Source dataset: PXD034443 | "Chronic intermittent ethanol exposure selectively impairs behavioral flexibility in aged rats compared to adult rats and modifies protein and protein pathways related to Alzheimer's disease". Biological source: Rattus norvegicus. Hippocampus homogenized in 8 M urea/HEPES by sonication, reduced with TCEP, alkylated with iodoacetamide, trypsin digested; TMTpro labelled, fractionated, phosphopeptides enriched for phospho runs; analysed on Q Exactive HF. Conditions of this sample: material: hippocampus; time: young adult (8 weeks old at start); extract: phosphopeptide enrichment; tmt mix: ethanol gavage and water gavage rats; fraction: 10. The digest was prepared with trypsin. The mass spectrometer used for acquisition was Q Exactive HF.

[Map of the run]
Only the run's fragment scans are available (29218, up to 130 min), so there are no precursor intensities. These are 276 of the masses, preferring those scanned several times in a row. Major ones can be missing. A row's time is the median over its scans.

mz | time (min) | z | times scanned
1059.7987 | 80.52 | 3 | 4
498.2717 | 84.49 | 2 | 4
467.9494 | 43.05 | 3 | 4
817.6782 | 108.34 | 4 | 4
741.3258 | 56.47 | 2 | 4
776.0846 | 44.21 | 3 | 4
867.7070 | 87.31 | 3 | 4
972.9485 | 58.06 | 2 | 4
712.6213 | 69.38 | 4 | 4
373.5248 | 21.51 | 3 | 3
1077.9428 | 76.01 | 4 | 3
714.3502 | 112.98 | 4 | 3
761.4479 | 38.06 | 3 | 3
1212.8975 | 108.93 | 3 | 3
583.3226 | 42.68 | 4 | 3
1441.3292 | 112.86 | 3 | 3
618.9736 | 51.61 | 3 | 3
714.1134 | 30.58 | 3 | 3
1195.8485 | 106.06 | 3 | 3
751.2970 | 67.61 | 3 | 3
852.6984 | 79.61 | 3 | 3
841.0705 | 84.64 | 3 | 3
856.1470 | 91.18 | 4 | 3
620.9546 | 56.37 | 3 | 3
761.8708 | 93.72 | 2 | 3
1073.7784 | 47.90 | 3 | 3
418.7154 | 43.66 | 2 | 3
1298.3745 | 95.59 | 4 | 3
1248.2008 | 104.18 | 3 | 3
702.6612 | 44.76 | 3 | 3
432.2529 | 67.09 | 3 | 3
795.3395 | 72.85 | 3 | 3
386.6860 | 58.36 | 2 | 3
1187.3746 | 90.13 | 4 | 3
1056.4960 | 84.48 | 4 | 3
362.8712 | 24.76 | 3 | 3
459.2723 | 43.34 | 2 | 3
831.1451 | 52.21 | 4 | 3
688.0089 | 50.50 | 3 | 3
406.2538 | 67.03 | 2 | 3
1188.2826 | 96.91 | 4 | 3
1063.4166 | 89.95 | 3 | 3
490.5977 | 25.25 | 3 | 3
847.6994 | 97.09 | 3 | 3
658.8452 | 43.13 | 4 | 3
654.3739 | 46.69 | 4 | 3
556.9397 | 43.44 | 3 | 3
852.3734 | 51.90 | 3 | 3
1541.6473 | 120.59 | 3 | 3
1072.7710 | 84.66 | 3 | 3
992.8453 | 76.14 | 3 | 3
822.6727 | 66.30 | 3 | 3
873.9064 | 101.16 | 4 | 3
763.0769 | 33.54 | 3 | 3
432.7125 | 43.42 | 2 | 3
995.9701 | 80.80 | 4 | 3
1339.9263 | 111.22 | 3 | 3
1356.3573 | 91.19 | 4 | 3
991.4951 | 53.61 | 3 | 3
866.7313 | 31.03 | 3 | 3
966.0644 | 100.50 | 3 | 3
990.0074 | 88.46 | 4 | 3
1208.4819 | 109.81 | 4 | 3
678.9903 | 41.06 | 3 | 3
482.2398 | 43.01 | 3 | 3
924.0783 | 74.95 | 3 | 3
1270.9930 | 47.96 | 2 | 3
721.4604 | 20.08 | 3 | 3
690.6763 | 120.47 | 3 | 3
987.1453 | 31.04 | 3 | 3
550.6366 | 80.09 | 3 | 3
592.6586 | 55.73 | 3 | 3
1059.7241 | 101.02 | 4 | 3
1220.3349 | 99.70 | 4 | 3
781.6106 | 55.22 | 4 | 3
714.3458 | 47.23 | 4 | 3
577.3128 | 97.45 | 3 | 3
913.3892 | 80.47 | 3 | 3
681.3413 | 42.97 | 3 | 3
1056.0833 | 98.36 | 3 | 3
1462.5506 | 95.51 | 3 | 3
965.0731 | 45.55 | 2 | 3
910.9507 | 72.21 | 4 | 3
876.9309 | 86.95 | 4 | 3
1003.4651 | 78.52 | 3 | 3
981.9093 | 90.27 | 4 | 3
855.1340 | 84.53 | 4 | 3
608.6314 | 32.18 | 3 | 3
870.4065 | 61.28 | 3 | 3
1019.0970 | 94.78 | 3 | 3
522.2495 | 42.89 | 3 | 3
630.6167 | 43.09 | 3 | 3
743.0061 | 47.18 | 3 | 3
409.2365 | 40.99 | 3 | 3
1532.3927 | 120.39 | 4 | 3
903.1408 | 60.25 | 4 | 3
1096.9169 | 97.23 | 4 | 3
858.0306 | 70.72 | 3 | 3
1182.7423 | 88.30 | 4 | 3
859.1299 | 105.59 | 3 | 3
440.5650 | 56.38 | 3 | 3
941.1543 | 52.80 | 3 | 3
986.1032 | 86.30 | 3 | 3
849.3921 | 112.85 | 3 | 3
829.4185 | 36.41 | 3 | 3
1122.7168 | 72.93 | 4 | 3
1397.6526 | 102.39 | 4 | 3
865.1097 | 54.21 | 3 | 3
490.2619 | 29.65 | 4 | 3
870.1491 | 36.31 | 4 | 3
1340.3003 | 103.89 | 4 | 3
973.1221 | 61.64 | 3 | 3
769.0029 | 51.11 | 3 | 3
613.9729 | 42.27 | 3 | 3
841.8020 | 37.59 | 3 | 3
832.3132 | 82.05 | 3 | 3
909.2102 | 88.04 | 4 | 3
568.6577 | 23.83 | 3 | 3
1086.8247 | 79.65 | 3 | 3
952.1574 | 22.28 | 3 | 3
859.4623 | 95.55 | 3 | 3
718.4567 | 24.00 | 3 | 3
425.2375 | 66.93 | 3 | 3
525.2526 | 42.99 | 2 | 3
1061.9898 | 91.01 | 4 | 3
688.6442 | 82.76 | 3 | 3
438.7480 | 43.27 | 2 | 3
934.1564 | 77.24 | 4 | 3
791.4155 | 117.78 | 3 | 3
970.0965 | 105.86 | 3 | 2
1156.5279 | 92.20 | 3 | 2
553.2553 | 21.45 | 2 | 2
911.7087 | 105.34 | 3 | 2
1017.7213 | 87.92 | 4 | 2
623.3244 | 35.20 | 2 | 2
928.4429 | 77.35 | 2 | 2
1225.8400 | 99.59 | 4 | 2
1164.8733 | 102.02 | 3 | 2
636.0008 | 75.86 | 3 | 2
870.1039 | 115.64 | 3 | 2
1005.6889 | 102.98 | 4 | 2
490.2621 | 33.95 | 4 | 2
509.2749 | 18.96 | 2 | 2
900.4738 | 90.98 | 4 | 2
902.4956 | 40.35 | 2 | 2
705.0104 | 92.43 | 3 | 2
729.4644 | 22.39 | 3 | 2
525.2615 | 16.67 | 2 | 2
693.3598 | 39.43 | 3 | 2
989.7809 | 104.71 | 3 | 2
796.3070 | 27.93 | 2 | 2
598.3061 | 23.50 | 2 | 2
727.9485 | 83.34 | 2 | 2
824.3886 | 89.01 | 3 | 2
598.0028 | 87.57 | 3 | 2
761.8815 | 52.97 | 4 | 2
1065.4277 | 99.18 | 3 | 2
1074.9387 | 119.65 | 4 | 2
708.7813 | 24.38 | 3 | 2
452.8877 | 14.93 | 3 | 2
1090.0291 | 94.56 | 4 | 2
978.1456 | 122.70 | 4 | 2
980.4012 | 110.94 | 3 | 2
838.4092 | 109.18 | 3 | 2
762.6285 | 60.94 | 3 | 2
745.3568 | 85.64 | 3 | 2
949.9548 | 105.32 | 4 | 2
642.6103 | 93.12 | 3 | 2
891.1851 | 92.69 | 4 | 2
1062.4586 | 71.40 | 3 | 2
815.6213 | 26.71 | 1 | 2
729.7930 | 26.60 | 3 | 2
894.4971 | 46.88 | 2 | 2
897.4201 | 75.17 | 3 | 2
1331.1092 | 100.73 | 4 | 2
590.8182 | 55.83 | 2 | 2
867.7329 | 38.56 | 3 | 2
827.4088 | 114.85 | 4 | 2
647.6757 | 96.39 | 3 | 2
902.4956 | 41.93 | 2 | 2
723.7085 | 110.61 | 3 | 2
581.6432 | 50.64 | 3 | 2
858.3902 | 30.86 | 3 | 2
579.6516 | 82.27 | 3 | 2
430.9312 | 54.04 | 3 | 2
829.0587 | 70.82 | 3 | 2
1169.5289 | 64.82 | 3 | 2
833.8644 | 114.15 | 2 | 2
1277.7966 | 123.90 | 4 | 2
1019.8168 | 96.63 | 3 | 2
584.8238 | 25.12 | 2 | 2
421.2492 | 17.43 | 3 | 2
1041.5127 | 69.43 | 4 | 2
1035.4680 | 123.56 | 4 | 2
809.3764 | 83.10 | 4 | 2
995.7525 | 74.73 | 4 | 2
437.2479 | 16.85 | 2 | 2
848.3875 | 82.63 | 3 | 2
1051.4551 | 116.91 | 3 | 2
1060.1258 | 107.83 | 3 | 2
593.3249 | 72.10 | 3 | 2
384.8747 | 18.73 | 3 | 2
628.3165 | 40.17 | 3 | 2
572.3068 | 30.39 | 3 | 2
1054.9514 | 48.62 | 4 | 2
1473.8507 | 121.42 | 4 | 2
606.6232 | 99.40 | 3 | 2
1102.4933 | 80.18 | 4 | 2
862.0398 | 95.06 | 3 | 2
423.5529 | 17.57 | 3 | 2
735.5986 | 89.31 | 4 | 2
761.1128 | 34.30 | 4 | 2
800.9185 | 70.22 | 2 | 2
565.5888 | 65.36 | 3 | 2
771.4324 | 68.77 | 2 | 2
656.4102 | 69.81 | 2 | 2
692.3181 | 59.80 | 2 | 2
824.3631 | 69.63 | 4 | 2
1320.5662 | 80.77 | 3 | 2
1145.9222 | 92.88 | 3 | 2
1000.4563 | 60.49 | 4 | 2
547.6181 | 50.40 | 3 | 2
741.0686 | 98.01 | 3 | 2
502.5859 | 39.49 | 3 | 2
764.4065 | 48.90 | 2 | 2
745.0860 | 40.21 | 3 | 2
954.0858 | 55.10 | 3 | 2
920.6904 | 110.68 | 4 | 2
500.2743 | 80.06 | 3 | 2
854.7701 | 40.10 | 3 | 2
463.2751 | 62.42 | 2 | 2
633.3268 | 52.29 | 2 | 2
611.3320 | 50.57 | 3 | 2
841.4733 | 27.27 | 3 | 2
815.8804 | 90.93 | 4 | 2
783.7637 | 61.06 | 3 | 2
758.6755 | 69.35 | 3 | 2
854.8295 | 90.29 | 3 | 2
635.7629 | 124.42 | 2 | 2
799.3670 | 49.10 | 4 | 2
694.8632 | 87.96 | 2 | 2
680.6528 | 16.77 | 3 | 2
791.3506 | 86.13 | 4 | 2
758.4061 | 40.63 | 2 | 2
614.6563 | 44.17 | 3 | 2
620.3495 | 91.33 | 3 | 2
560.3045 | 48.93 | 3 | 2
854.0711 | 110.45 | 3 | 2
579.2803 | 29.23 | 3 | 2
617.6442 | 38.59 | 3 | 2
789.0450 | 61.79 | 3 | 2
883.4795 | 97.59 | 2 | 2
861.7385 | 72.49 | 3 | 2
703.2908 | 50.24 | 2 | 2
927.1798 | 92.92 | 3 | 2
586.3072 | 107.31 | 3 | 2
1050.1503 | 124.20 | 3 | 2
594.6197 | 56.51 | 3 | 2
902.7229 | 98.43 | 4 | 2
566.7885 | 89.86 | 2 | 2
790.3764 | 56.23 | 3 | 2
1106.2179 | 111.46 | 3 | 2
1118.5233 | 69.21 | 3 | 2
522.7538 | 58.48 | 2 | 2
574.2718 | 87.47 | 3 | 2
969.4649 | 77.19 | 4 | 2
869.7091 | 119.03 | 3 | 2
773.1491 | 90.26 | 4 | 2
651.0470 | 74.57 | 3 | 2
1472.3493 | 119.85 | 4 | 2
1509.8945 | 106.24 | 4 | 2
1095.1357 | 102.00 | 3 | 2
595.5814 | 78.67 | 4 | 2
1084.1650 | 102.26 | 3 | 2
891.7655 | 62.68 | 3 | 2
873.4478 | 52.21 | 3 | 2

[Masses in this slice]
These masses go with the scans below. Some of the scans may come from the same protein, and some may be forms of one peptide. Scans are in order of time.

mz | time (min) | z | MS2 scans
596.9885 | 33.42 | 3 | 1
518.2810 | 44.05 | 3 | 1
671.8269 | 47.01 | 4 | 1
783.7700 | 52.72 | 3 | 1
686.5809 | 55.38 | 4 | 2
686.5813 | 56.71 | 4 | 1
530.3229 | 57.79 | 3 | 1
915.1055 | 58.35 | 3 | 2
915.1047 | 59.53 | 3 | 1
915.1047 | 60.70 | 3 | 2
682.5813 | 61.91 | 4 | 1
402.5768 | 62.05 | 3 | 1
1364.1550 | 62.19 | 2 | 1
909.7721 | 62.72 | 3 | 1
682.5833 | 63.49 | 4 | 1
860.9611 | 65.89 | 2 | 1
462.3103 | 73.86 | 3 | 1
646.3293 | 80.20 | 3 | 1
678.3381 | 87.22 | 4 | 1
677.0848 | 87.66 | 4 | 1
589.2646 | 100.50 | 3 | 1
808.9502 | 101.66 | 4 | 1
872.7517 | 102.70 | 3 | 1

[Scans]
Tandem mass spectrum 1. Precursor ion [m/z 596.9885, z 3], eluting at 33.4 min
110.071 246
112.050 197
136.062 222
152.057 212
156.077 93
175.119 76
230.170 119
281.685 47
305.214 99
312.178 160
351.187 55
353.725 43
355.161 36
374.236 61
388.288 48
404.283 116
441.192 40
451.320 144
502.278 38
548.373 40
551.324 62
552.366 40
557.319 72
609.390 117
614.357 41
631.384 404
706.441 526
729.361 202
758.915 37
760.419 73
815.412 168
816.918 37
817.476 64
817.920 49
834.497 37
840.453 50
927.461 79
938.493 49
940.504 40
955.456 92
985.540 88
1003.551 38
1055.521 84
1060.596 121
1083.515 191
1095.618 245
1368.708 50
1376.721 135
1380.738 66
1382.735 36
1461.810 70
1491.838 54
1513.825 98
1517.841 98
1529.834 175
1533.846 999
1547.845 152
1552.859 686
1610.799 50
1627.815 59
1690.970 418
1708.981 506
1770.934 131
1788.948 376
Top candidate: [+304.2071]-TRS[+79.9663]PEQPGTK[+304.2071]
ID confidence: 98%
Source protein: CRACD like (Cracdl, A0A8I6AQQ3)
Fragment assignments: [(451.320, "y1"), (552.366, "y2"), (609.390, "y3"), (706.441, "y4"), (353.725, "y4^2"), (834.497, "y5"), (1060.596, "y7"), (281.685, "b2^2"), (729.361, "b3"), (955.456, "b5"), (1083.515, "b6"), (817.476, "y5-NH3"), (631.384, "b3-H3PO4"), (985.540, "b6-H3PO4"), (927.461, "a5"), (1055.521, "a6"), (1788.948, "p"), (355.161, "int(PEQ)"), (305.214, "whole tag")]

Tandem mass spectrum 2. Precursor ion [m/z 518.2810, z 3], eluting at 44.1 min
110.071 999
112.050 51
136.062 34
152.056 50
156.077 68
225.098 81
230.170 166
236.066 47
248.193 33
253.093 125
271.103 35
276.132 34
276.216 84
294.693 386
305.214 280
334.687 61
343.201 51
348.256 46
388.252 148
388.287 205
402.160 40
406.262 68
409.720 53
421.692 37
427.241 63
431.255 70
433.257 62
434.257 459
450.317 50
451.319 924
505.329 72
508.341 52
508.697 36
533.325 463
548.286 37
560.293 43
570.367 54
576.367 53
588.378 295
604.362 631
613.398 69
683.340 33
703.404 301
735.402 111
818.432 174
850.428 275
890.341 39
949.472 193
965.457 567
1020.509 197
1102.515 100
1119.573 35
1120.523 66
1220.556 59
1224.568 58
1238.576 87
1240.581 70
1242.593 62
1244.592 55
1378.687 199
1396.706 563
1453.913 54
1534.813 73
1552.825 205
Top candidate: [+304.2071]-EVAMDDHK[+304.2071]
ID confidence: 99%
Source protein: Sodium/potassium-transporting ATPase subunit alpha-2 (Atp1a2, P06686)
Fragment assignments: [(451.319, "y1"), (588.378, "y2"), (294.693, "y2^2"), (703.404, "y3"), (818.432, "y4"), (409.720, "y4^2"), (949.472, "y5"), (1020.509, "y6"), (1119.573, "y7"), (560.293, "y7^2"), (434.257, "b1"), (533.325, "b2"), (604.362, "b3"), (735.402, "b4"), (850.428, "b5"), (965.457, "b6"), (1102.515, "b7"), (570.367, "y2-H2O"), (343.201, "y3-H2O^2"), (406.262, "a1"), (505.329, "a2"), (576.367, "a3"), (1552.825, "p"), (225.098, "int(DH-CO)"), (253.093, "int(DH)"), (110.071, "imm H"), (305.214, "whole tag")]

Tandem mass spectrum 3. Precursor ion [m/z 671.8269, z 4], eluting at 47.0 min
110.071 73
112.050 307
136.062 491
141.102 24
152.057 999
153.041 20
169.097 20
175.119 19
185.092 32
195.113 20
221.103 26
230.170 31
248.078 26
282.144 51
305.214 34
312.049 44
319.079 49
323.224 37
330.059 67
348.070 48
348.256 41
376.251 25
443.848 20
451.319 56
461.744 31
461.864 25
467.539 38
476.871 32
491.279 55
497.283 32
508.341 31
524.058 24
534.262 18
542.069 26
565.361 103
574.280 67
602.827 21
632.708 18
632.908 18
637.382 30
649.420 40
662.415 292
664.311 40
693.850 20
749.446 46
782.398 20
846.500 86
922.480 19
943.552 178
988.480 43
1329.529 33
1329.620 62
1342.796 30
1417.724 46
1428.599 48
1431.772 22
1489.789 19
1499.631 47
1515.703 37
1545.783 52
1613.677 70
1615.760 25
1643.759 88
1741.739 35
Top candidate: [+304.2071]-ADHRS[+79.9663]S[+79.9663]PNVANQPPSPGGK[+304.2071]
ID confidence: 99%
Source protein: Afadin (Afdn, O35889)
Fragment assignments: [(451.319, "y1"), (508.341, "y2"), (565.361, "y3"), (662.415, "y4"), (749.446, "y5"), (846.500, "y6"), (943.552, "y7"), (376.251, "b1"), (491.279, "b2"), (1329.529, "b8"), (443.848, "b8^3"), (1428.599, "b9"), (476.871, "b9^3"), (1499.631, "b10"), (1613.677, "b11"), (1741.739, "b12"), (1515.703, "b11-H3PO4"), (1643.759, "b12-H3PO4"), (348.256, "a1"), (282.144, "int(PPS)"), (110.071, "imm H"), (305.214, "whole tag")]

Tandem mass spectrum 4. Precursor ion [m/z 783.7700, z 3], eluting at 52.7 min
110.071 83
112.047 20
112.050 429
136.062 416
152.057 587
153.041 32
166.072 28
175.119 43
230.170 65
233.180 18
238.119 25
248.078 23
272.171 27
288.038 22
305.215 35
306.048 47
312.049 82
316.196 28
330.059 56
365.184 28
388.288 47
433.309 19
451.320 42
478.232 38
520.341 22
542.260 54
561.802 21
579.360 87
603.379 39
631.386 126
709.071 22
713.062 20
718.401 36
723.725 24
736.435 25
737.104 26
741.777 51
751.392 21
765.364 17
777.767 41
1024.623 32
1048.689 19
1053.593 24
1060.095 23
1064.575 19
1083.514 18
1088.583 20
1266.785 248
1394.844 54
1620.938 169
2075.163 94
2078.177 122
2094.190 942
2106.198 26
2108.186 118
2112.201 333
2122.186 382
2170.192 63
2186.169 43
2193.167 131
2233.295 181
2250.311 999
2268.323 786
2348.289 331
Relative to scan 1, the neutral mass is about 560.34 Da heavier. Recurring here: that scan's b6. Moved by the same mass: that scan's y4 to 1266.785 (y9 here), y5 to 1394.844 (y10 here), y7 to 1620.938 (y12 here).
Top candidate: [+304.2071]-TRS[+79.9663]PEQPGTK[+304.2071]PPLPR
ID confidence: 85%
Lower-ranked matches: [+304.2071]-T[+79.9663]RSPEQPGTK[+304.2071]PPLPR (prob. 5%)
Source protein: CRACD like (Cracdl, A0A8I6AQQ3)
Fragment assignments for the leading candidate: [(175.119, "y1"), (272.171, "y2"), (579.360, "y5"), (1266.785, "y9"), (1394.844, "y10"), (1620.938, "y12"), (365.184, "b3^2"), (478.232, "b5^2"), (1083.514, "b6"), (542.260, "b6^2"), (631.386, "b3-H3PO4"), (316.196, "b3-H3PO4^2"), (777.767, "p-H2O^3"), (305.215, "whole tag")]

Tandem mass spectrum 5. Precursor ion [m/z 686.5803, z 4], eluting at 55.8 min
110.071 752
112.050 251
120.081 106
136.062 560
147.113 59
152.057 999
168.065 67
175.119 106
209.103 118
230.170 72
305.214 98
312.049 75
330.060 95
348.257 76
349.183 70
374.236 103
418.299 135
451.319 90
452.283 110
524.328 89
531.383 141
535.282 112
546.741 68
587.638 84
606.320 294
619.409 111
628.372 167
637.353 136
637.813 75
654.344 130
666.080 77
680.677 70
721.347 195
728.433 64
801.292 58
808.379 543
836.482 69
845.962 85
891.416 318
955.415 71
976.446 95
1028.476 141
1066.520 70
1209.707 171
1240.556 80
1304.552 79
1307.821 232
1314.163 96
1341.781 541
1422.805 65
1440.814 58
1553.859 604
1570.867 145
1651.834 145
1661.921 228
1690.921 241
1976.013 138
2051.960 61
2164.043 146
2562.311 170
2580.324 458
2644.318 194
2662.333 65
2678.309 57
Top candidate: [+304.2071]-ILVSSSRPQS[+79.9663]PDHM[+15.9949]SDASVSSR
ID confidence: 70%
Lower-ranked matches: [+304.2071]-ILVS[+79.9663]SSRPQSPDHM[+15.9949]SDASVSSR (prob. 15%); [+304.2071]-ILVSS[+79.9663]SRPQSPDHM[+15.9949]SDASVSSR (prob. 5%)
Source protein: CRACD like (Cracdl, A0A8I6AQQ3)
Fragment assignments for the leading candidate: [(175.119, "y1"), (349.183, "y3"), (535.282, "y5"), (606.320, "y6"), (721.347, "y7"), (808.379, "y8"), (955.415, "y9"), (546.741, "y10^2"), (1304.552, "y12"), (418.299, "b1"), (531.383, "b2"), (524.328, "b7^2"), (1651.834, "b12"), (891.416, "y9-CH4SO"), (1028.476, "y10-CH4SO"), (1240.556, "y12-CH4SO"), (628.372, "b9-NH3^2"), (1341.781, "b10-H3PO4"), (1553.859, "b12-H3PO4"), (1690.921, "b13-H3PO4"), (845.962, "b13-H3PO4^2"), (110.071, "imm H"), (305.214, "whole tag")]

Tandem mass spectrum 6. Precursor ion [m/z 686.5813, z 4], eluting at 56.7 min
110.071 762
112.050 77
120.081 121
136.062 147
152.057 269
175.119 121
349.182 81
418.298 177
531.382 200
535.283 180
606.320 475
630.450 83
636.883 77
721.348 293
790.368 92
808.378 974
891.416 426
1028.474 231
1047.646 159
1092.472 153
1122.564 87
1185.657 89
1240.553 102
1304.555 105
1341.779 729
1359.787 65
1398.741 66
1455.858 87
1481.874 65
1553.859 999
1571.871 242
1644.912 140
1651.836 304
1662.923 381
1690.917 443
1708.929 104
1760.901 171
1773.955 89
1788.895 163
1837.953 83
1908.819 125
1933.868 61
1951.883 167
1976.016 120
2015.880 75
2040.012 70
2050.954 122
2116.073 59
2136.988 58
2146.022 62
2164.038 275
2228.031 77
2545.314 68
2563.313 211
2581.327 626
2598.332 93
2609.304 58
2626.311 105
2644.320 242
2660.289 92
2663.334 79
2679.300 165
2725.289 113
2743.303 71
Top candidate: [+304.2071]-ILVSSSRPQS[+79.9663]PDHM[+15.9949]SDASVSSR
ID confidence: 98%
Source protein: CRACD like (Cracdl, A0A8I6AQQ3)
Fragment assignments: [(175.119, "y1"), (349.182, "y3"), (535.283, "y5"), (606.320, "y6"), (721.348, "y7"), (808.378, "y8"), (1092.472, "y10"), (1304.555, "y12"), (418.298, "b1"), (531.382, "b2"), (630.450, "b3"), (1047.646, "b7"), (636.883, "b9^2"), (1651.836, "b12"), (1788.895, "b13"), (790.368, "y8-H2O"), (891.416, "y9-CH4SO"), (1028.474, "y10-CH4SO"), (1240.553, "y12-CH4SO"), (2015.880, "y19-H3PO4"), (2228.031, "y21-H3PO4"), (1341.779, "b10-H3PO4"), (1553.859, "b12-H3PO4"), (1690.917, "b13-H3PO4"), (1837.953, "b14-H3PO4"), (2040.012, "b16-H3PO4"), (1760.901, "a13"), (2743.303, "p"), (110.071, "imm H")]

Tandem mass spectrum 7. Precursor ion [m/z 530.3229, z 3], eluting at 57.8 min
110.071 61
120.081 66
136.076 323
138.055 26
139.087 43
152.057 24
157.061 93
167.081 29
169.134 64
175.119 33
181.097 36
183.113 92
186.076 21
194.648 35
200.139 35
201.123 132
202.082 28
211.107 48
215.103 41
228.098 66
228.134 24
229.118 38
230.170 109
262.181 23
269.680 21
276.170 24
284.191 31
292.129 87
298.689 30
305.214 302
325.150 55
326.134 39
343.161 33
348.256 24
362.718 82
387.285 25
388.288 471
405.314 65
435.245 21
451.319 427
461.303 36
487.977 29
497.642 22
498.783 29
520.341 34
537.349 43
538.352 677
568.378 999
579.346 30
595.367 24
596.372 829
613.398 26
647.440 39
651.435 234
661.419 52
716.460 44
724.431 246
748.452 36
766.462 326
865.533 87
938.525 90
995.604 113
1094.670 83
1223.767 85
Top candidate: K[+304.2071]YQVDLSK[+304.2071]
ID confidence: 80%
Lower-ranked matches: [+304.2071]-KYQVDLSK[+304.2071] (prob. 5%)
Source protein: Sodium/potassium-transporting ATPase subunit alpha-2 (Atp1a2, P06686)
Fragment assignments for the leading candidate: [(451.319, "y1"), (538.352, "y2"), (269.680, "y2^2"), (651.435, "y3"), (766.462, "y4"), (865.533, "y5"), (596.372, "b2"), (298.689, "b2^2"), (724.431, "b3"), (362.718, "b3^2"), (938.525, "b5"), (520.341, "y2-H2O"), (748.452, "y4-H2O"), (579.346, "b2-NH3"), (405.314, "a1"), (568.378, "a2"), (183.113, "int(LS-H2O)"), (200.139, "int(QV-CO)"), (201.123, "int(LS)"), (215.103, "int(VD)"), (228.134, "int(QV)"), (229.118, "int(DL)"), (292.129, "int(YQ)"), (343.161, "int(QVD)"), (136.076, "imm Y"), (305.214, "whole tag")]

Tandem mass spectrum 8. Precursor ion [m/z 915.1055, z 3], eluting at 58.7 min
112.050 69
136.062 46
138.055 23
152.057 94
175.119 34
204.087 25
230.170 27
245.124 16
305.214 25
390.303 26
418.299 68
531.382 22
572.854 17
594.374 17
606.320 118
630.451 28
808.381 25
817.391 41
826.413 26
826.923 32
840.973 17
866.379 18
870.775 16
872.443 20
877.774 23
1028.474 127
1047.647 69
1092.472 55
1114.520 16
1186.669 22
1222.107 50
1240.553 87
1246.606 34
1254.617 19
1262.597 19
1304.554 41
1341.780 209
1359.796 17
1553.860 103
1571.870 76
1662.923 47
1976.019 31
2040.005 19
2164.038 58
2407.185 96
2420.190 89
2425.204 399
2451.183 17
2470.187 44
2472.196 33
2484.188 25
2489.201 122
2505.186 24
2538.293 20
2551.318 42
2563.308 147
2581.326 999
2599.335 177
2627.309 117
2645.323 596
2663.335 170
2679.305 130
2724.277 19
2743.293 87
Same neutral mass as scan 6, in a different charge state, but 2 min later. Shared peaks include scan 6's b2, b3, b7, y1, y6, y8, y10 and y12.
Top candidate: [+304.2071]-ILVSSSRPQS[+79.9663]PDHM[+15.9949]SDASVSSR
ID confidence: 90%
Source protein: CRACD like (Cracdl, A0A8I6AQQ3)
Fragment assignments: [(175.119, "y1"), (606.320, "y6"), (808.381, "y8"), (1092.472, "y10"), (1304.554, "y12"), (418.299, "b1"), (531.382, "b2"), (630.451, "b3"), (1047.647, "b7"), (572.854, "b8^2"), (245.124, "y2-NH3"), (1028.474, "y10-CH4SO"), (1240.553, "y12-CH4SO"), (1114.520, "y21-H3PO4^2"), (1341.780, "b10-H3PO4"), (1553.860, "b12-H3PO4"), (2040.005, "b16-H3PO4"), (2505.186, "b21-CH4SO"), (390.303, "a1"), (2743.293, "p"), (305.214, "whole tag")]

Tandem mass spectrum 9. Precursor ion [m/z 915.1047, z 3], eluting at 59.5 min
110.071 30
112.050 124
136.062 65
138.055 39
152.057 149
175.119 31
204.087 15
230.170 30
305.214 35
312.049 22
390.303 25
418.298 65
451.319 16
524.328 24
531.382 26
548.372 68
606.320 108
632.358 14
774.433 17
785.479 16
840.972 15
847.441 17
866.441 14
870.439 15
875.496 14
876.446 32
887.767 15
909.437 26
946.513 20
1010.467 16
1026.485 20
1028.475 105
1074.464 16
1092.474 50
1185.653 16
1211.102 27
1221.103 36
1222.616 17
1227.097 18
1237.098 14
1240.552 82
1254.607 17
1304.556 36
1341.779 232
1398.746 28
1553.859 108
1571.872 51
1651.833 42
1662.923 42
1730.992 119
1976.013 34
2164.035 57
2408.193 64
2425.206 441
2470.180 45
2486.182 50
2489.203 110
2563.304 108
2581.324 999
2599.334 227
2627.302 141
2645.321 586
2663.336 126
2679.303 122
Same precursor as scan 8. Recurring here: that scan's b1, b2, y1, y6, y10 and y12.
Top candidate: [+304.2071]-ILVSSSRPQS[+79.9663]PDHM[+15.9949]SDASVSSR
ID confidence: 85%
Source protein: CRACD like (Cracdl, A0A8I6AQQ3)
Fragment assignments: [(175.119, "y1"), (606.320, "y6"), (1092.474, "y10"), (1304.556, "y12"), (418.298, "b1"), (531.382, "b2"), (524.328, "b7^2"), (1651.833, "b12"), (1028.475, "y10-CH4SO"), (1074.464, "y10-H2O"), (1240.552, "y12-CH4SO"), (1341.779, "b10-H3PO4"), (1553.859, "b12-H3PO4"), (390.303, "a1"), (909.437, "p-NH3^3"), (110.071, "imm H"), (305.214, "whole tag")]

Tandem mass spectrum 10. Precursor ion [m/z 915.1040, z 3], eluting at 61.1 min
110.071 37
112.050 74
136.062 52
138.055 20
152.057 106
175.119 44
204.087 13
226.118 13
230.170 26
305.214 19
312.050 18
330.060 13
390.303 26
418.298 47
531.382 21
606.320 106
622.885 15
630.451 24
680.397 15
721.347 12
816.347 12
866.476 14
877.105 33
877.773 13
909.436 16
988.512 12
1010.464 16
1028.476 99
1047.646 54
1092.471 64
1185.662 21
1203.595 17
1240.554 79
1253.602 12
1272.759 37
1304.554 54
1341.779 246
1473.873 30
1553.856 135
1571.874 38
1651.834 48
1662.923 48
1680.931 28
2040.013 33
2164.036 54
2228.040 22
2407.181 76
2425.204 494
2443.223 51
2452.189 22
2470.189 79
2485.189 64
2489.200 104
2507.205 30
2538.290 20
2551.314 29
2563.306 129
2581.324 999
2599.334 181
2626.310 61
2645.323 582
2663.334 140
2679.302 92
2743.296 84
Same precursor as scan 9, but 2 min later. Recurring here: scan 9's b1, b2, b12, y1, y6, y10 and y12.
Top candidate: [+304.2071]-ILVSSSRPQS[+79.9663]PDHM[+15.9949]SDASVSSR
ID confidence: 90%
Source protein: CRACD like (Cracdl, A0A8I6AQQ3)
Fragment assignments: [(175.119, "y1"), (606.320, "y6"), (721.347, "y7"), (1092.471, "y10"), (1304.554, "y12"), (418.298, "b1"), (531.382, "b2"), (630.451, "b3"), (1047.646, "b7"), (1272.759, "b9"), (1651.834, "b12"), (1028.476, "y10-CH4SO"), (1240.554, "y12-CH4SO"), (2228.040, "y21-H3PO4"), (1341.779, "b10-H3PO4"), (1553.856, "b12-H3PO4"), (2040.013, "b16-H3PO4"), (390.303, "a1"), (909.436, "p-NH3^3"), (2743.296, "p"), (110.071, "imm H"), (305.214, "whole tag")]

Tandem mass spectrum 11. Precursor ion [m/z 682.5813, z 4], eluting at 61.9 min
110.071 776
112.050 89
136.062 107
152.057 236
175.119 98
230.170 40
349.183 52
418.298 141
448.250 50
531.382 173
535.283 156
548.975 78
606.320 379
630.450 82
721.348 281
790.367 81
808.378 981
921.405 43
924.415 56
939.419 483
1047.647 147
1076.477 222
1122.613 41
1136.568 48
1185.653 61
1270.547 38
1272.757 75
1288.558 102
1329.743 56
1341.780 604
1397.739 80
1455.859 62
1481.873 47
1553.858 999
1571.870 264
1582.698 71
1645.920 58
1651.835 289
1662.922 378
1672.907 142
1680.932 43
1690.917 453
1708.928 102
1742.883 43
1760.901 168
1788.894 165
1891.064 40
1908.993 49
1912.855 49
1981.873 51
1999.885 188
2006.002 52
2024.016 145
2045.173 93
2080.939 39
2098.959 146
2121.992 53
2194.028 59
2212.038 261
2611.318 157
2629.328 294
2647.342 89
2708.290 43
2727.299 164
Relative to scan 10, the neutral mass is about 15.99 Da lighter. Shared peaks include that scan's b2, b3, b7, b9, b12, y1, y6 and y7. Moved by the same mass: that scan's y10 to 1076.477, y12 to 1288.558.
Top candidate: [+304.2071]-ILVSSSRPQS[+79.9663]PDHMSDASVSSR
ID confidence: 99%
Source protein: CRACD like (Cracdl, A0A8I6AQQ3)
Fragment assignments: [(175.119, "y1"), (349.183, "y3"), (448.250, "y4"), (535.283, "y5"), (606.320, "y6"), (721.348, "y7"), (808.378, "y8"), (939.419, "y9"), (1076.477, "y10"), (1288.558, "y12"), (418.298, "b1"), (531.382, "b2"), (630.450, "b3"), (1047.647, "b7"), (1272.757, "b9"), (1651.835, "b12"), (1788.894, "b13"), (2121.992, "b16"), (790.367, "y8-H2O"), (921.405, "y9-H2O"), (1270.547, "y12-H2O"), (1582.698, "y15-H3PO4"), (1912.855, "y18-H3PO4"), (1999.885, "y19-H3PO4"), (2098.959, "y20-H3PO4"), (2212.038, "y21-H3PO4"), (1341.780, "b10-H3PO4"), (1553.858, "b12-H3PO4"), (1690.917, "b13-H3PO4"), (1908.993, "b15-H3PO4"), (2024.016, "b16-H3PO4"), (1760.901, "a13"), (2727.299, "p"), (110.071, "imm H")]

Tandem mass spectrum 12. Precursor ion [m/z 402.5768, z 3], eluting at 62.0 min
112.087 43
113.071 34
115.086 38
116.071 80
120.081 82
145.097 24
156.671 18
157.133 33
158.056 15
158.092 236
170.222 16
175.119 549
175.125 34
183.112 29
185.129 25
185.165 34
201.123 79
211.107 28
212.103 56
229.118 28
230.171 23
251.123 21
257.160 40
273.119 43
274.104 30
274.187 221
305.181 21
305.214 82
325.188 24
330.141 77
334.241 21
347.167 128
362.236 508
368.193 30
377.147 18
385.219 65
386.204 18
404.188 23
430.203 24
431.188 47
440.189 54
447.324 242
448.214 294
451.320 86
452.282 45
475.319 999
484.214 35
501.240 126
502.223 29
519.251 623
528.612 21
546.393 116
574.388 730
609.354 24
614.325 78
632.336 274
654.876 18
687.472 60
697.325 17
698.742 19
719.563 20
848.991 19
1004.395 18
Top candidate: [+304.2071]-GIVIATGDR
ID confidence: 99%
Source protein: Sodium/potassium-transporting ATPase subunit alpha-2 (Atp1a2, P06686)
Fragment assignments: [(175.119, "y1"), (347.167, "y3"), (448.214, "y4"), (519.251, "y5"), (632.336, "y6"), (362.236, "b1"), (475.319, "b2"), (574.388, "b3"), (687.472, "b4"), (158.092, "y1-NH3"), (273.119, "y2-NH3"), (330.141, "y3-NH3"), (430.203, "y4-H2O"), (431.188, "y4-NH3"), (501.240, "y5-H2O"), (502.223, "y5-NH3"), (251.123, "y5-H2O^2"), (614.325, "y6-H2O"), (334.241, "a1"), (447.324, "a2"), (546.393, "a3"), (157.133, "int(IA-CO)"), (185.129, "int(IA)"), (274.104, "int(TGD)"), (112.087, "imm R-NH3"), (305.214, "whole tag")]

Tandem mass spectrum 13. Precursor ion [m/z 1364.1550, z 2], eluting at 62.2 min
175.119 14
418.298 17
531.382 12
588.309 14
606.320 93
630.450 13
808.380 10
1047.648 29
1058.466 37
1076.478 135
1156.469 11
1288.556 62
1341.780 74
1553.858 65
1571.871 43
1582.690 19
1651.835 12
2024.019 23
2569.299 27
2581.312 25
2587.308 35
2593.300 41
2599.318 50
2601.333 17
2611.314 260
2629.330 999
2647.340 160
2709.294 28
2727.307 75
Same neutral mass as scan 11, at another charge and at about the same time. The peaks in common include scan 11's b3, b7, b12, y1, y6, y8, y10 and y12.
Top candidate: [+304.2071]-ILVSSSRPQS[+79.9663]PDHMSDASVSSR
ID confidence: 90%
Source protein: CRACD like (Cracdl, A0A8I6AQQ3)
Fragment assignments: [(175.119, "y1"), (606.320, "y6"), (808.380, "y8"), (1076.478, "y10"), (1288.556, "y12"), (418.298, "b1"), (531.382, "b2"), (630.450, "b3"), (1047.648, "b7"), (1651.835, "b12"), (588.309, "y6-H2O"), (1058.466, "y10-H2O"), (1582.690, "y15-H3PO4"), (1341.780, "b10-H3PO4"), (1553.858, "b12-H3PO4"), (2024.019, "b16-H3PO4"), (2727.307, "p")]

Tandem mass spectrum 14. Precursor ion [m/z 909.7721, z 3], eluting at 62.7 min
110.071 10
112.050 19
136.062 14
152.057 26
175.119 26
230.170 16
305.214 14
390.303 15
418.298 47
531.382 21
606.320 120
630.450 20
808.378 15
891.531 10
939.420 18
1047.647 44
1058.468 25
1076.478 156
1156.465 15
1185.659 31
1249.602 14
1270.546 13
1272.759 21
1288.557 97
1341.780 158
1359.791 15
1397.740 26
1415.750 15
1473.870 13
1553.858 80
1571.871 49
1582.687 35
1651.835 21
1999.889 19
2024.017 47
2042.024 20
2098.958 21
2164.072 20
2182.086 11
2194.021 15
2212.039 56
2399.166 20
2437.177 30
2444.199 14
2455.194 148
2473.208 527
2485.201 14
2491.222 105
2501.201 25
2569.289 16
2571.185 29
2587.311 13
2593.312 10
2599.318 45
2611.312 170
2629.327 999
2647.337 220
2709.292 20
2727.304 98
The same neutral mass as scan 13, at another charge. Shared peaks include scan 13's b3, b7, b12, y1, y6, y8, y10 and y12.
Top candidate: [+304.2071]-ILVSSSRPQS[+79.9663]PDHMSDASVSSR
ID confidence: 99%
Source protein: CRACD like (Cracdl, A0A8I6AQQ3)
Fragment assignments: [(175.119, "y1"), (606.320, "y6"), (808.378, "y8"), (939.420, "y9"), (1076.478, "y10"), (1288.557, "y12"), (418.298, "b1"), (531.382, "b2"), (630.450, "b3"), (1047.647, "b7"), (1272.759, "b9"), (1651.835, "b12"), (1058.468, "y10-H2O"), (1270.546, "y12-H2O"), (1582.687, "y15-H3PO4"), (1999.889, "y19-H3PO4"), (2098.958, "y20-H3PO4"), (2212.039, "y21-H3PO4"), (1341.780, "b10-H3PO4"), (1553.858, "b12-H3PO4"), (2024.017, "b16-H3PO4"), (2182.086, "b18-H3PO4"), (390.303, "a1"), (2727.304, "p"), (110.071, "imm H"), (305.214, "whole tag")]

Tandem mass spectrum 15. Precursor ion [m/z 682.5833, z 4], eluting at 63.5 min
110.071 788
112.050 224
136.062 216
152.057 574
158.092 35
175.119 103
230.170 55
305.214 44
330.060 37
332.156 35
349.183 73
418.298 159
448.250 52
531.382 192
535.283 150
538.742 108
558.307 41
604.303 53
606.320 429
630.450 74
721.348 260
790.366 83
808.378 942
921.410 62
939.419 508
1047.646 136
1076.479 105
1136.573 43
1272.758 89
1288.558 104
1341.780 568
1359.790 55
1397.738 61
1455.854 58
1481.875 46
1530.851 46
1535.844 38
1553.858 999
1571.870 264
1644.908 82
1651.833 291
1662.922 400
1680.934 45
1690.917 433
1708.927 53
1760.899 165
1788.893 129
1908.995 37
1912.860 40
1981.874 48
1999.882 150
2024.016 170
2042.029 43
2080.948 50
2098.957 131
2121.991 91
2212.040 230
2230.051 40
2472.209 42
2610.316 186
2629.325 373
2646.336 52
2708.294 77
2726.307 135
Same precursor as scan 11, but 2 min later. The peaks in common include that scan's y4, y5, y6, y7, y8, y9, y10 and y12.
Top candidate: [+304.2071]-ILVSSSRPQS[+79.9663]PDHMSDASVSSR
ID confidence: 98%
Source protein: CRACD like (Cracdl, A0A8I6AQQ3)
Fragment assignments: [(175.119, "y1"), (349.183, "y3"), (448.250, "y4"), (535.283, "y5"), (606.320, "y6"), (721.348, "y7"), (808.378, "y8"), (939.419, "y9"), (1076.479, "y10"), (538.742, "y10^2"), (1288.558, "y12"), (418.298, "b1"), (531.382, "b2"), (630.450, "b3"), (1047.646, "b7"), (1272.758, "b9"), (1651.833, "b12"), (1788.893, "b13"), (2121.991, "b16"), (158.092, "y1-NH3"), (332.156, "y3-NH3"), (790.366, "y8-H2O"), (921.410, "y9-H2O"), (1912.860, "y18-H3PO4"), (1999.882, "y19-H3PO4"), (2098.957, "y20-H3PO4"), (2212.040, "y21-H3PO4"), (1341.780, "b10-H3PO4"), (1553.858, "b12-H3PO4"), (1690.917, "b13-H3PO4"), (1908.995, "b15-H3PO4"), (2024.016, "b16-H3PO4"), (1760.899, "a13"), (110.071, "imm H"), (305.214, "whole tag")]

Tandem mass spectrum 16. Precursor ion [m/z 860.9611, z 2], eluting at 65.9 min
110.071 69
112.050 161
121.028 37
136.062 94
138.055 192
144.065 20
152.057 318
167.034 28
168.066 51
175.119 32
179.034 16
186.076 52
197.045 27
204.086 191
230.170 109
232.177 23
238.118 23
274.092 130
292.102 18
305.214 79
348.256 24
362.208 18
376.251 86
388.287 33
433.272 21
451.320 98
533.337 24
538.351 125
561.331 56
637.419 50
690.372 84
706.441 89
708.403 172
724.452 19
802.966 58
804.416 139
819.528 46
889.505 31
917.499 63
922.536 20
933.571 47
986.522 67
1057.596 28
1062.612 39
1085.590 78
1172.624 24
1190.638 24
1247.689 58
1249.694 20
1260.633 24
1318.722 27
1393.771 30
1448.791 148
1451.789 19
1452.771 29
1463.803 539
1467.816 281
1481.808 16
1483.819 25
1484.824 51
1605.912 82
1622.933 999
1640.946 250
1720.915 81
Top candidate: [+304.2071]-AGQENIS[+79.9663]VSK[+304.2071]
ID confidence: 99%
Source protein: Sodium/potassium-transporting ATPase subunit alpha-2 (Atp1a2, P06686)
Fragment assignments: [(451.320, "y1"), (538.351, "y2"), (637.419, "y3"), (376.251, "b1"), (433.272, "b2"), (561.331, "b3"), (690.372, "b4"), (804.416, "b5"), (917.499, "b6"), (706.441, "y4-H3PO4"), (819.528, "y5-H3PO4"), (933.571, "y6-H3PO4"), (1062.612, "y7-H3PO4"), (1247.689, "y9-H3PO4"), (986.522, "b7-H3PO4"), (1085.590, "b8-H3PO4"), (1172.624, "b9-H3PO4"), (348.256, "a1"), (533.337, "a3"), (889.505, "a6"), (1720.915, "p"), (305.214, "whole tag")]

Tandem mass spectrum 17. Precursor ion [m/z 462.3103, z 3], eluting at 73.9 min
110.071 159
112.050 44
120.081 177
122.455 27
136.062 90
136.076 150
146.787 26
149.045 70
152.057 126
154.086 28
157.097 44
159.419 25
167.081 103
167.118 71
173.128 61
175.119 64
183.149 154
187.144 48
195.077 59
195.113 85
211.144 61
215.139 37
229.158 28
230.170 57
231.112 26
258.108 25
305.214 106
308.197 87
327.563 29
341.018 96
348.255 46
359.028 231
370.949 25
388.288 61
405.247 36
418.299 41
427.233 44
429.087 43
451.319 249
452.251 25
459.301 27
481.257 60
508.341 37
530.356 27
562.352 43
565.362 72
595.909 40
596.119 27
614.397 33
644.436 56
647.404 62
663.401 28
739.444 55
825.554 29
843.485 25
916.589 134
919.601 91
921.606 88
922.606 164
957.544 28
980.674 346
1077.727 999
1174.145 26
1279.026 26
Top candidate: IPPPK[+304.2071]PK[+304.2071]
ID confidence: 65%
Source protein: Neuronal tyrosine-phosphorylated phosphoinositide-3-kinase adaptor 2 (Nyap2, A0A8I5ZK71), if the peptide is right
Fragment assignments: [(451.319, "y1"), (980.674, "y3"), (1077.727, "y4"), (211.144, "b2"), (308.197, "b3"), (405.247, "b4"), (916.589, "b6-H2O"), (183.149, "a2"), (305.214, "whole tag")]

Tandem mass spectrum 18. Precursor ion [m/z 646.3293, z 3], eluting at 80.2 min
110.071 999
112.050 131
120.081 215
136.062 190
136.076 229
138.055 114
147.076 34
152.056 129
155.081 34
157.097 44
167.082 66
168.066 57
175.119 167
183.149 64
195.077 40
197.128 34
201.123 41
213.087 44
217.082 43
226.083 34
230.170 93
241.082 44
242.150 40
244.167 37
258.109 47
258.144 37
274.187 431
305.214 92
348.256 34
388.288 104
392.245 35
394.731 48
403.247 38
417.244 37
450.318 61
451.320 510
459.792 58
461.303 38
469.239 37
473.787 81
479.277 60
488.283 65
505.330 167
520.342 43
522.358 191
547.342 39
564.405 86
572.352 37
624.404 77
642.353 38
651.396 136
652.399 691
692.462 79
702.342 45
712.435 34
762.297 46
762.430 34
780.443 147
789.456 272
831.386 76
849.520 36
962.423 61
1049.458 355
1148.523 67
Top candidate: [+304.2071]-SLFHVSMEESPDVR
ID confidence: 99%
Source protein: CRACD like (Cracdl, A0A8I6AQQ3)
Fragment assignments: [(175.119, "y1"), (274.187, "y2"), (702.342, "y6"), (831.386, "y7"), (962.423, "y8"), (1049.458, "y9"), (1148.523, "y10"), (392.245, "b1"), (505.330, "b2"), (652.399, "b3"), (789.456, "b4"), (488.283, "b6^2"), (469.239, "y4-NH3"), (479.277, "b6-H2O^2"), (624.404, "a3"), (213.087, "int(PD)"), (217.082, "int(ES)"), (110.071, "imm H"), (120.081, "imm F"), (305.214, "whole tag")]

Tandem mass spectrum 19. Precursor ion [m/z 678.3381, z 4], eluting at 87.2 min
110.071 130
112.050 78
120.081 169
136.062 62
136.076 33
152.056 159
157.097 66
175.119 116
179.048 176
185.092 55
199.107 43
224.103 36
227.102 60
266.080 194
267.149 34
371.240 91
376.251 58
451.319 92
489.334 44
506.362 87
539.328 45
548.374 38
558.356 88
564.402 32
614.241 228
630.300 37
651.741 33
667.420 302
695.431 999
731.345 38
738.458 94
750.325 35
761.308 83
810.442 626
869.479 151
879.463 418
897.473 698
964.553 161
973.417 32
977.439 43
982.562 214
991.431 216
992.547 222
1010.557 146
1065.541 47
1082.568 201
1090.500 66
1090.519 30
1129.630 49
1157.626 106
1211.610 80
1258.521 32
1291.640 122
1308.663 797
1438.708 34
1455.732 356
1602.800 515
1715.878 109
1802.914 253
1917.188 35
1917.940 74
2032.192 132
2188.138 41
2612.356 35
Top candidate: [+304.2071]-ALS[+79.9663]HDSIFFPESGQDPARPVR
ID confidence: 99%
Source protein: CRACD like (Cracdl, A0A8I6AQQ3)
Fragment assignments: [(175.119, "y1"), (371.240, "y3"), (695.431, "y6"), (1082.568, "y10"), (1211.610, "y11"), (1308.663, "y12"), (1455.732, "y13"), (1602.800, "y14"), (1715.878, "y15"), (1802.914, "y16"), (1917.940, "y17"), (376.251, "b1"), (489.334, "b2"), (1065.541, "y10-NH3"), (1291.640, "y12-NH3"), (1438.708, "y13-NH3"), (558.356, "b3-H3PO4"), (810.442, "b5-H3PO4"), (897.473, "b6-H3PO4"), (977.439, "b6-H2O"), (1010.557, "b7-H3PO4"), (1090.519, "b7-H2O"), (1157.626, "b8-H3PO4"), (199.107, "int(PE-CO)"), (227.102, "int(PE)"), (614.241, "int(PESGQD)"), (110.071, "imm H"), (120.081, "imm F")]

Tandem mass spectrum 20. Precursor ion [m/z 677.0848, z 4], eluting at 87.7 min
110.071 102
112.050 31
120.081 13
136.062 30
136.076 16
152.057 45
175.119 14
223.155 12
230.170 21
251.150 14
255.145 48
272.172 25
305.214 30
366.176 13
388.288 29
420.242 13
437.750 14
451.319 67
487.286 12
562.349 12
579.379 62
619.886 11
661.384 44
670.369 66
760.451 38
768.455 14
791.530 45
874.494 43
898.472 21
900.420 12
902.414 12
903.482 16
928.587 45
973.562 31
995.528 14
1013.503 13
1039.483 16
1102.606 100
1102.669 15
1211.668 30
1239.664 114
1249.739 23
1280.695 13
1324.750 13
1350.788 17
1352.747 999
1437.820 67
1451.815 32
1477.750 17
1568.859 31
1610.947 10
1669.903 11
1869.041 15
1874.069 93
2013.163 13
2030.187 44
Top candidate: [+304.2071]-STSSSS[+79.9663]DTMSTFK[+304.2071]PMVAPR
ID confidence: 20%
Lower-ranked matches: [+304.2071]-STSSS[+79.9663]SDTMSTFK[+304.2071]PMVAPR (prob. 20%); [+304.2071]-S[+79.9663]TSSSSDTMSTFK[+304.2071]PMVAPR (prob. 15%); [+304.2071]-STSS[+79.9663]SSDTMSTFK[+304.2071]PMVAPR (prob. 15%)
Source protein: SLIT-ROBO Rho GTPase-activating protein 1 (Srgap1, F1M287), if the peptide is right
Fragment assignments for the leading candidate: [(175.119, "y1"), (272.172, "y2"), (670.369, "y6"), (1102.669, "y7"), (1249.739, "y8"), (1350.788, "y9"), (1437.820, "y10"), (1568.859, "y11"), (1669.903, "y12"), (255.145, "y2-NH3"), (1039.483, "b8-H3PO4"), (120.081, "imm F"), (305.214, "whole tag")]
Likely also present: [+304.2071]-DLQVNVEHLVQK[+304.2071]/3 at m/z 677.40, with y1 451.319, y2 579.379, b3 661.384, b4 760.451, y4 791.530, b5 874.494, y5 928.587, b6 973.562, b7 1102.606, b8 1239.664, b9 1352.747, b10 1451.815, y11 1610.947

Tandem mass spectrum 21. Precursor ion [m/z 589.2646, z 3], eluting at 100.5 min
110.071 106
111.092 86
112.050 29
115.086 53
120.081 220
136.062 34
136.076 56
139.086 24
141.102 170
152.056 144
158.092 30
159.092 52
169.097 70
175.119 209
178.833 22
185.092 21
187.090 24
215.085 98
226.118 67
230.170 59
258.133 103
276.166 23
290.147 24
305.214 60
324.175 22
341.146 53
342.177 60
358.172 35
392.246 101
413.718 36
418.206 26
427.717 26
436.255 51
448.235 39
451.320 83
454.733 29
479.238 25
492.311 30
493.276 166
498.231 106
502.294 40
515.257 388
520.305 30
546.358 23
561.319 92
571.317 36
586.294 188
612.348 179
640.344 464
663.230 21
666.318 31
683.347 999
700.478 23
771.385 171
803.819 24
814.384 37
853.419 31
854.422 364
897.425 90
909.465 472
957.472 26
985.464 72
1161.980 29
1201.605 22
Top candidate: [+304.2071]-MGFMT[+79.9663]MPAPQDR
ID confidence: 99%
Source protein: Neuronal tyrosine-phosphorylated phosphoinositide-3-kinase adaptor 2 (Nyap2, A0A8I5ZK71)
Fragment assignments: [(175.119, "y1"), (290.147, "y2"), (418.206, "y3"), (515.257, "y4"), (258.133, "y4^2"), (586.294, "y5"), (683.347, "y6"), (342.177, "y6^2"), (814.384, "y7"), (436.255, "b1"), (493.276, "b2"), (640.344, "b3"), (771.385, "b4"), (158.092, "y1-NH3"), (498.231, "y4-NH3"), (666.318, "y6-NH3"), (897.425, "y8-H3PO4"), (854.422, "b5-H3PO4"), (985.464, "b6-H3PO4"), (612.348, "a3"), (141.102, "int(PA-CO)"), (169.097, "int(PA)"), (226.118, "int(PQ)"), (341.146, "int(PQD)"), (120.081, "imm F"), (305.214, "whole tag")]

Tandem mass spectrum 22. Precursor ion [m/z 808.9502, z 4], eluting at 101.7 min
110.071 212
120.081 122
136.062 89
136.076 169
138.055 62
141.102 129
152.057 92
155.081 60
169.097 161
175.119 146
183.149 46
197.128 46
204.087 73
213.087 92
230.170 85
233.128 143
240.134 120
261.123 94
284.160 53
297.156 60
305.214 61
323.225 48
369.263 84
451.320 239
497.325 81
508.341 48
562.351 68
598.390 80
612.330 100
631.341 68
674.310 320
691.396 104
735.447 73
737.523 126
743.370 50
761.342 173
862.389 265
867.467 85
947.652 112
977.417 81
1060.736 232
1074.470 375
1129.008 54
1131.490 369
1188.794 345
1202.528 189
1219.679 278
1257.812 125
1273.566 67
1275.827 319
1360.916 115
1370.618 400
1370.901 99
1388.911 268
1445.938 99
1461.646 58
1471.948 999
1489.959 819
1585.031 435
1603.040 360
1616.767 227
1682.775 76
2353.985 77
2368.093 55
Top candidate: [+304.2071]-K[+304.2071]PLLQSLTLPYPAAGPDTSPGESER
ID confidence: 99%
Source protein: CRACD like (Cracdl, A0A8I6AQQ3)
Fragment assignments: [(175.119, "y1"), (674.310, "y6"), (761.342, "y7"), (862.389, "y8"), (977.417, "y9"), (1074.470, "y10"), (1131.490, "y11"), (1202.528, "y12"), (1273.566, "y13"), (1370.618, "y14"), (737.523, "b1"), (369.263, "b1^2"), (947.652, "b3"), (1060.736, "b4"), (1188.794, "b5"), (1275.827, "b6"), (1388.911, "b7"), (1489.959, "b8"), (1603.040, "b9"), (1257.812, "b6-H2O"), (1370.901, "b7-H2O"), (1471.948, "b8-H2O"), (1585.031, "b9-H2O"), (1360.916, "a7"), (141.102, "int(PA-CO)"), (155.081, "int(GP)"), (169.097, "int(PA)"), (213.087, "int(PD)"), (233.128, "int(PY-CO)"), (240.134, "int(PAA)"), (261.123, "int(PY)"), (297.156, "int(PAAG)"), (136.076, "imm Y"), (305.214, "whole tag")]

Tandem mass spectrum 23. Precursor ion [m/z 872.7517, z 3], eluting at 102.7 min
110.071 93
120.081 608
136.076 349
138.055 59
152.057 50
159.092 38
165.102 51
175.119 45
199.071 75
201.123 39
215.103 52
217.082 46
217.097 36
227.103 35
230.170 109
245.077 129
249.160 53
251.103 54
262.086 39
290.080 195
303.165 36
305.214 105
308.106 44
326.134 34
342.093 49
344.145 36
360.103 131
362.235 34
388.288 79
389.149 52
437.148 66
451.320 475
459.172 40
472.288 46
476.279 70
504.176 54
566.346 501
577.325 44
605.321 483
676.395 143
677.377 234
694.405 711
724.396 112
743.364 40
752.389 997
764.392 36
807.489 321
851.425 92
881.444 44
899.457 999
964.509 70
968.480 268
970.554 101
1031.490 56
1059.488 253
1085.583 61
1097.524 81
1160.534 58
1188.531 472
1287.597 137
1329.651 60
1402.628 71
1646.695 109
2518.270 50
Top candidate: [+304.2071]-GNEFFC[+57.0215]EVDEDYIQDK[+304.2071]
ID confidence: 99%
Source protein: Casein kinase II subunit beta (Csnk2b, P67874)
Fragment assignments: [(451.320, "y1"), (566.346, "y2"), (694.405, "y3"), (807.489, "y4"), (970.554, "y5"), (1085.583, "y6"), (1329.651, "y8"), (362.235, "b1"), (476.279, "b2"), (605.321, "b3"), (752.389, "b4"), (899.457, "b5"), (1059.488, "b6"), (1188.531, "b7"), (1287.597, "b8"), (1402.628, "b9"), (1646.695, "b11"), (676.395, "y3-H2O"), (677.377, "y3-NH3"), (881.444, "b5-H2O"), (577.325, "a3"), (724.396, "a4"), (1031.490, "a6"), (1160.534, "a7"), (215.103, "int(VD)"), (217.082, "int(DE-CO)"), (245.077, "int(DE)"), (262.086, "int(C[+57.0215]E-CO)"), (290.080, "int(C[+57.0215]E)"), (308.106, "int(FC[+57.0215])"), (326.134, "int(EVD-H2O)"), (342.093, "int(DED-H2O)"), (344.145, "int(EVD)"), (360.103, "int(DED)"), (389.149, "int(C[+57.0215]EV)"), (437.148, "int(FC[+57.0215]E)"), (459.172, "int(VDED)"), (504.176, "int(C[+57.0215]EVD)"), (120.081, "imm F"), (136.076, "imm Y"), (305.214, "whole tag")]

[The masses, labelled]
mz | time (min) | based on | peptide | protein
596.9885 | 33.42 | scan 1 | [+304.2071]-TRS[+79.9663]PEQPGTK[+304.2071] | Cracdl
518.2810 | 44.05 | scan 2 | [+304.2071]-EVAMDDHK[+304.2071] | Atp1a2
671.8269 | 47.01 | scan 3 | [+304.2071]-ADHRS[+79.9663]S[+79.9663]PNVANQPPSPGGK[+304.2071] | Afdn
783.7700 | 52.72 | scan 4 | [+304.2071]-TRS[+79.9663]PEQPGTK[+304.2071]PPLPR (site uncertain) | Cracdl
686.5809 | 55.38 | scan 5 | [+304.2071]-ILVSSSRPQS[+79.9663]PDHM[+15.9949]SDASVSSR (site uncertain) | Cracdl
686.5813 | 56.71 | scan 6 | [+304.2071]-ILVSSSRPQS[+79.9663]PDHM[+15.9949]SDASVSSR | Cracdl
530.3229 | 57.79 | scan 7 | K[+304.2071]YQVDLSK[+304.2071] (site uncertain) | Atp1a2
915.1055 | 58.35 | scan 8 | [+304.2071]-ILVSSSRPQS[+79.9663]PDHM[+15.9949]SDASVSSR | Cracdl
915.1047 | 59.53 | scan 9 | [+304.2071]-ILVSSSRPQS[+79.9663]PDHM[+15.9949]SDASVSSR | Cracdl
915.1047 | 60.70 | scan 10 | [+304.2071]-ILVSSSRPQS[+79.9663]PDHM[+15.9949]SDASVSSR | Cracdl
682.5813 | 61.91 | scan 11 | [+304.2071]-ILVSSSRPQS[+79.9663]PDHMSDASVSSR | Cracdl
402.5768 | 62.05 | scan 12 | [+304.2071]-GIVIATGDR | Atp1a2
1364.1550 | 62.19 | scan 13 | [+304.2071]-ILVSSSRPQS[+79.9663]PDHMSDASVSSR | Cracdl
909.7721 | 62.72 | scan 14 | [+304.2071]-ILVSSSRPQS[+79.9663]PDHMSDASVSSR | Cracdl
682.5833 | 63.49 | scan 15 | [+304.2071]-ILVSSSRPQS[+79.9663]PDHMSDASVSSR | Cracdl
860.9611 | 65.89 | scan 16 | [+304.2071]-AGQENIS[+79.9663]VSK[+304.2071] | Atp1a2
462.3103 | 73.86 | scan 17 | IPPPK[+304.2071]PK[+304.2071] (uncertain) | Nyap2, if the peptide is right
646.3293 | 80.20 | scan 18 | [+304.2071]-SLFHVSMEESPDVR | Cracdl
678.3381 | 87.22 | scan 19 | [+304.2071]-ALS[+79.9663]HDSIFFPESGQDPARPVR | Cracdl
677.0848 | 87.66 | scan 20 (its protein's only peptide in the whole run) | [+304.2071]-STSSSS[+79.9663]DTMSTFK[+304.2071]PMVAPR (only a guess) | Srgap1, if the peptide is right (rests on one peptide)
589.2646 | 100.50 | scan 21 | [+304.2071]-MGFMT[+79.9663]MPAPQDR | Nyap2
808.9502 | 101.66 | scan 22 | [+304.2071]-K[+304.2071]PLLQSLTLPYPAAGPDTSPGESER | Cracdl
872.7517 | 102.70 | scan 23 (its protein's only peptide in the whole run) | [+304.2071]-GNEFFC[+57.0215]EVDEDYIQDK[+304.2071] | Csnk2b (rests on one peptide)

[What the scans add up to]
- Scans 1, 4, 5, 6, 8, 9, 10, 11, 13, 14, 15, 18, 19 and 22: 6 peptides of CRACD like (Cracdl, A0A8I6AQQ3). These scans cover residues 117-137, 207-228, 299-312 and 943-982 of its 1160 residues.
- Scans 2, 7, 12 and 16: 4 peptides of Sodium/potassium-transporting ATPase subunit alpha-2 (Atp1a2, P06686). These scans cover residues 36-43, 52-59, 254-262 and 433-442 of its 1020 residues.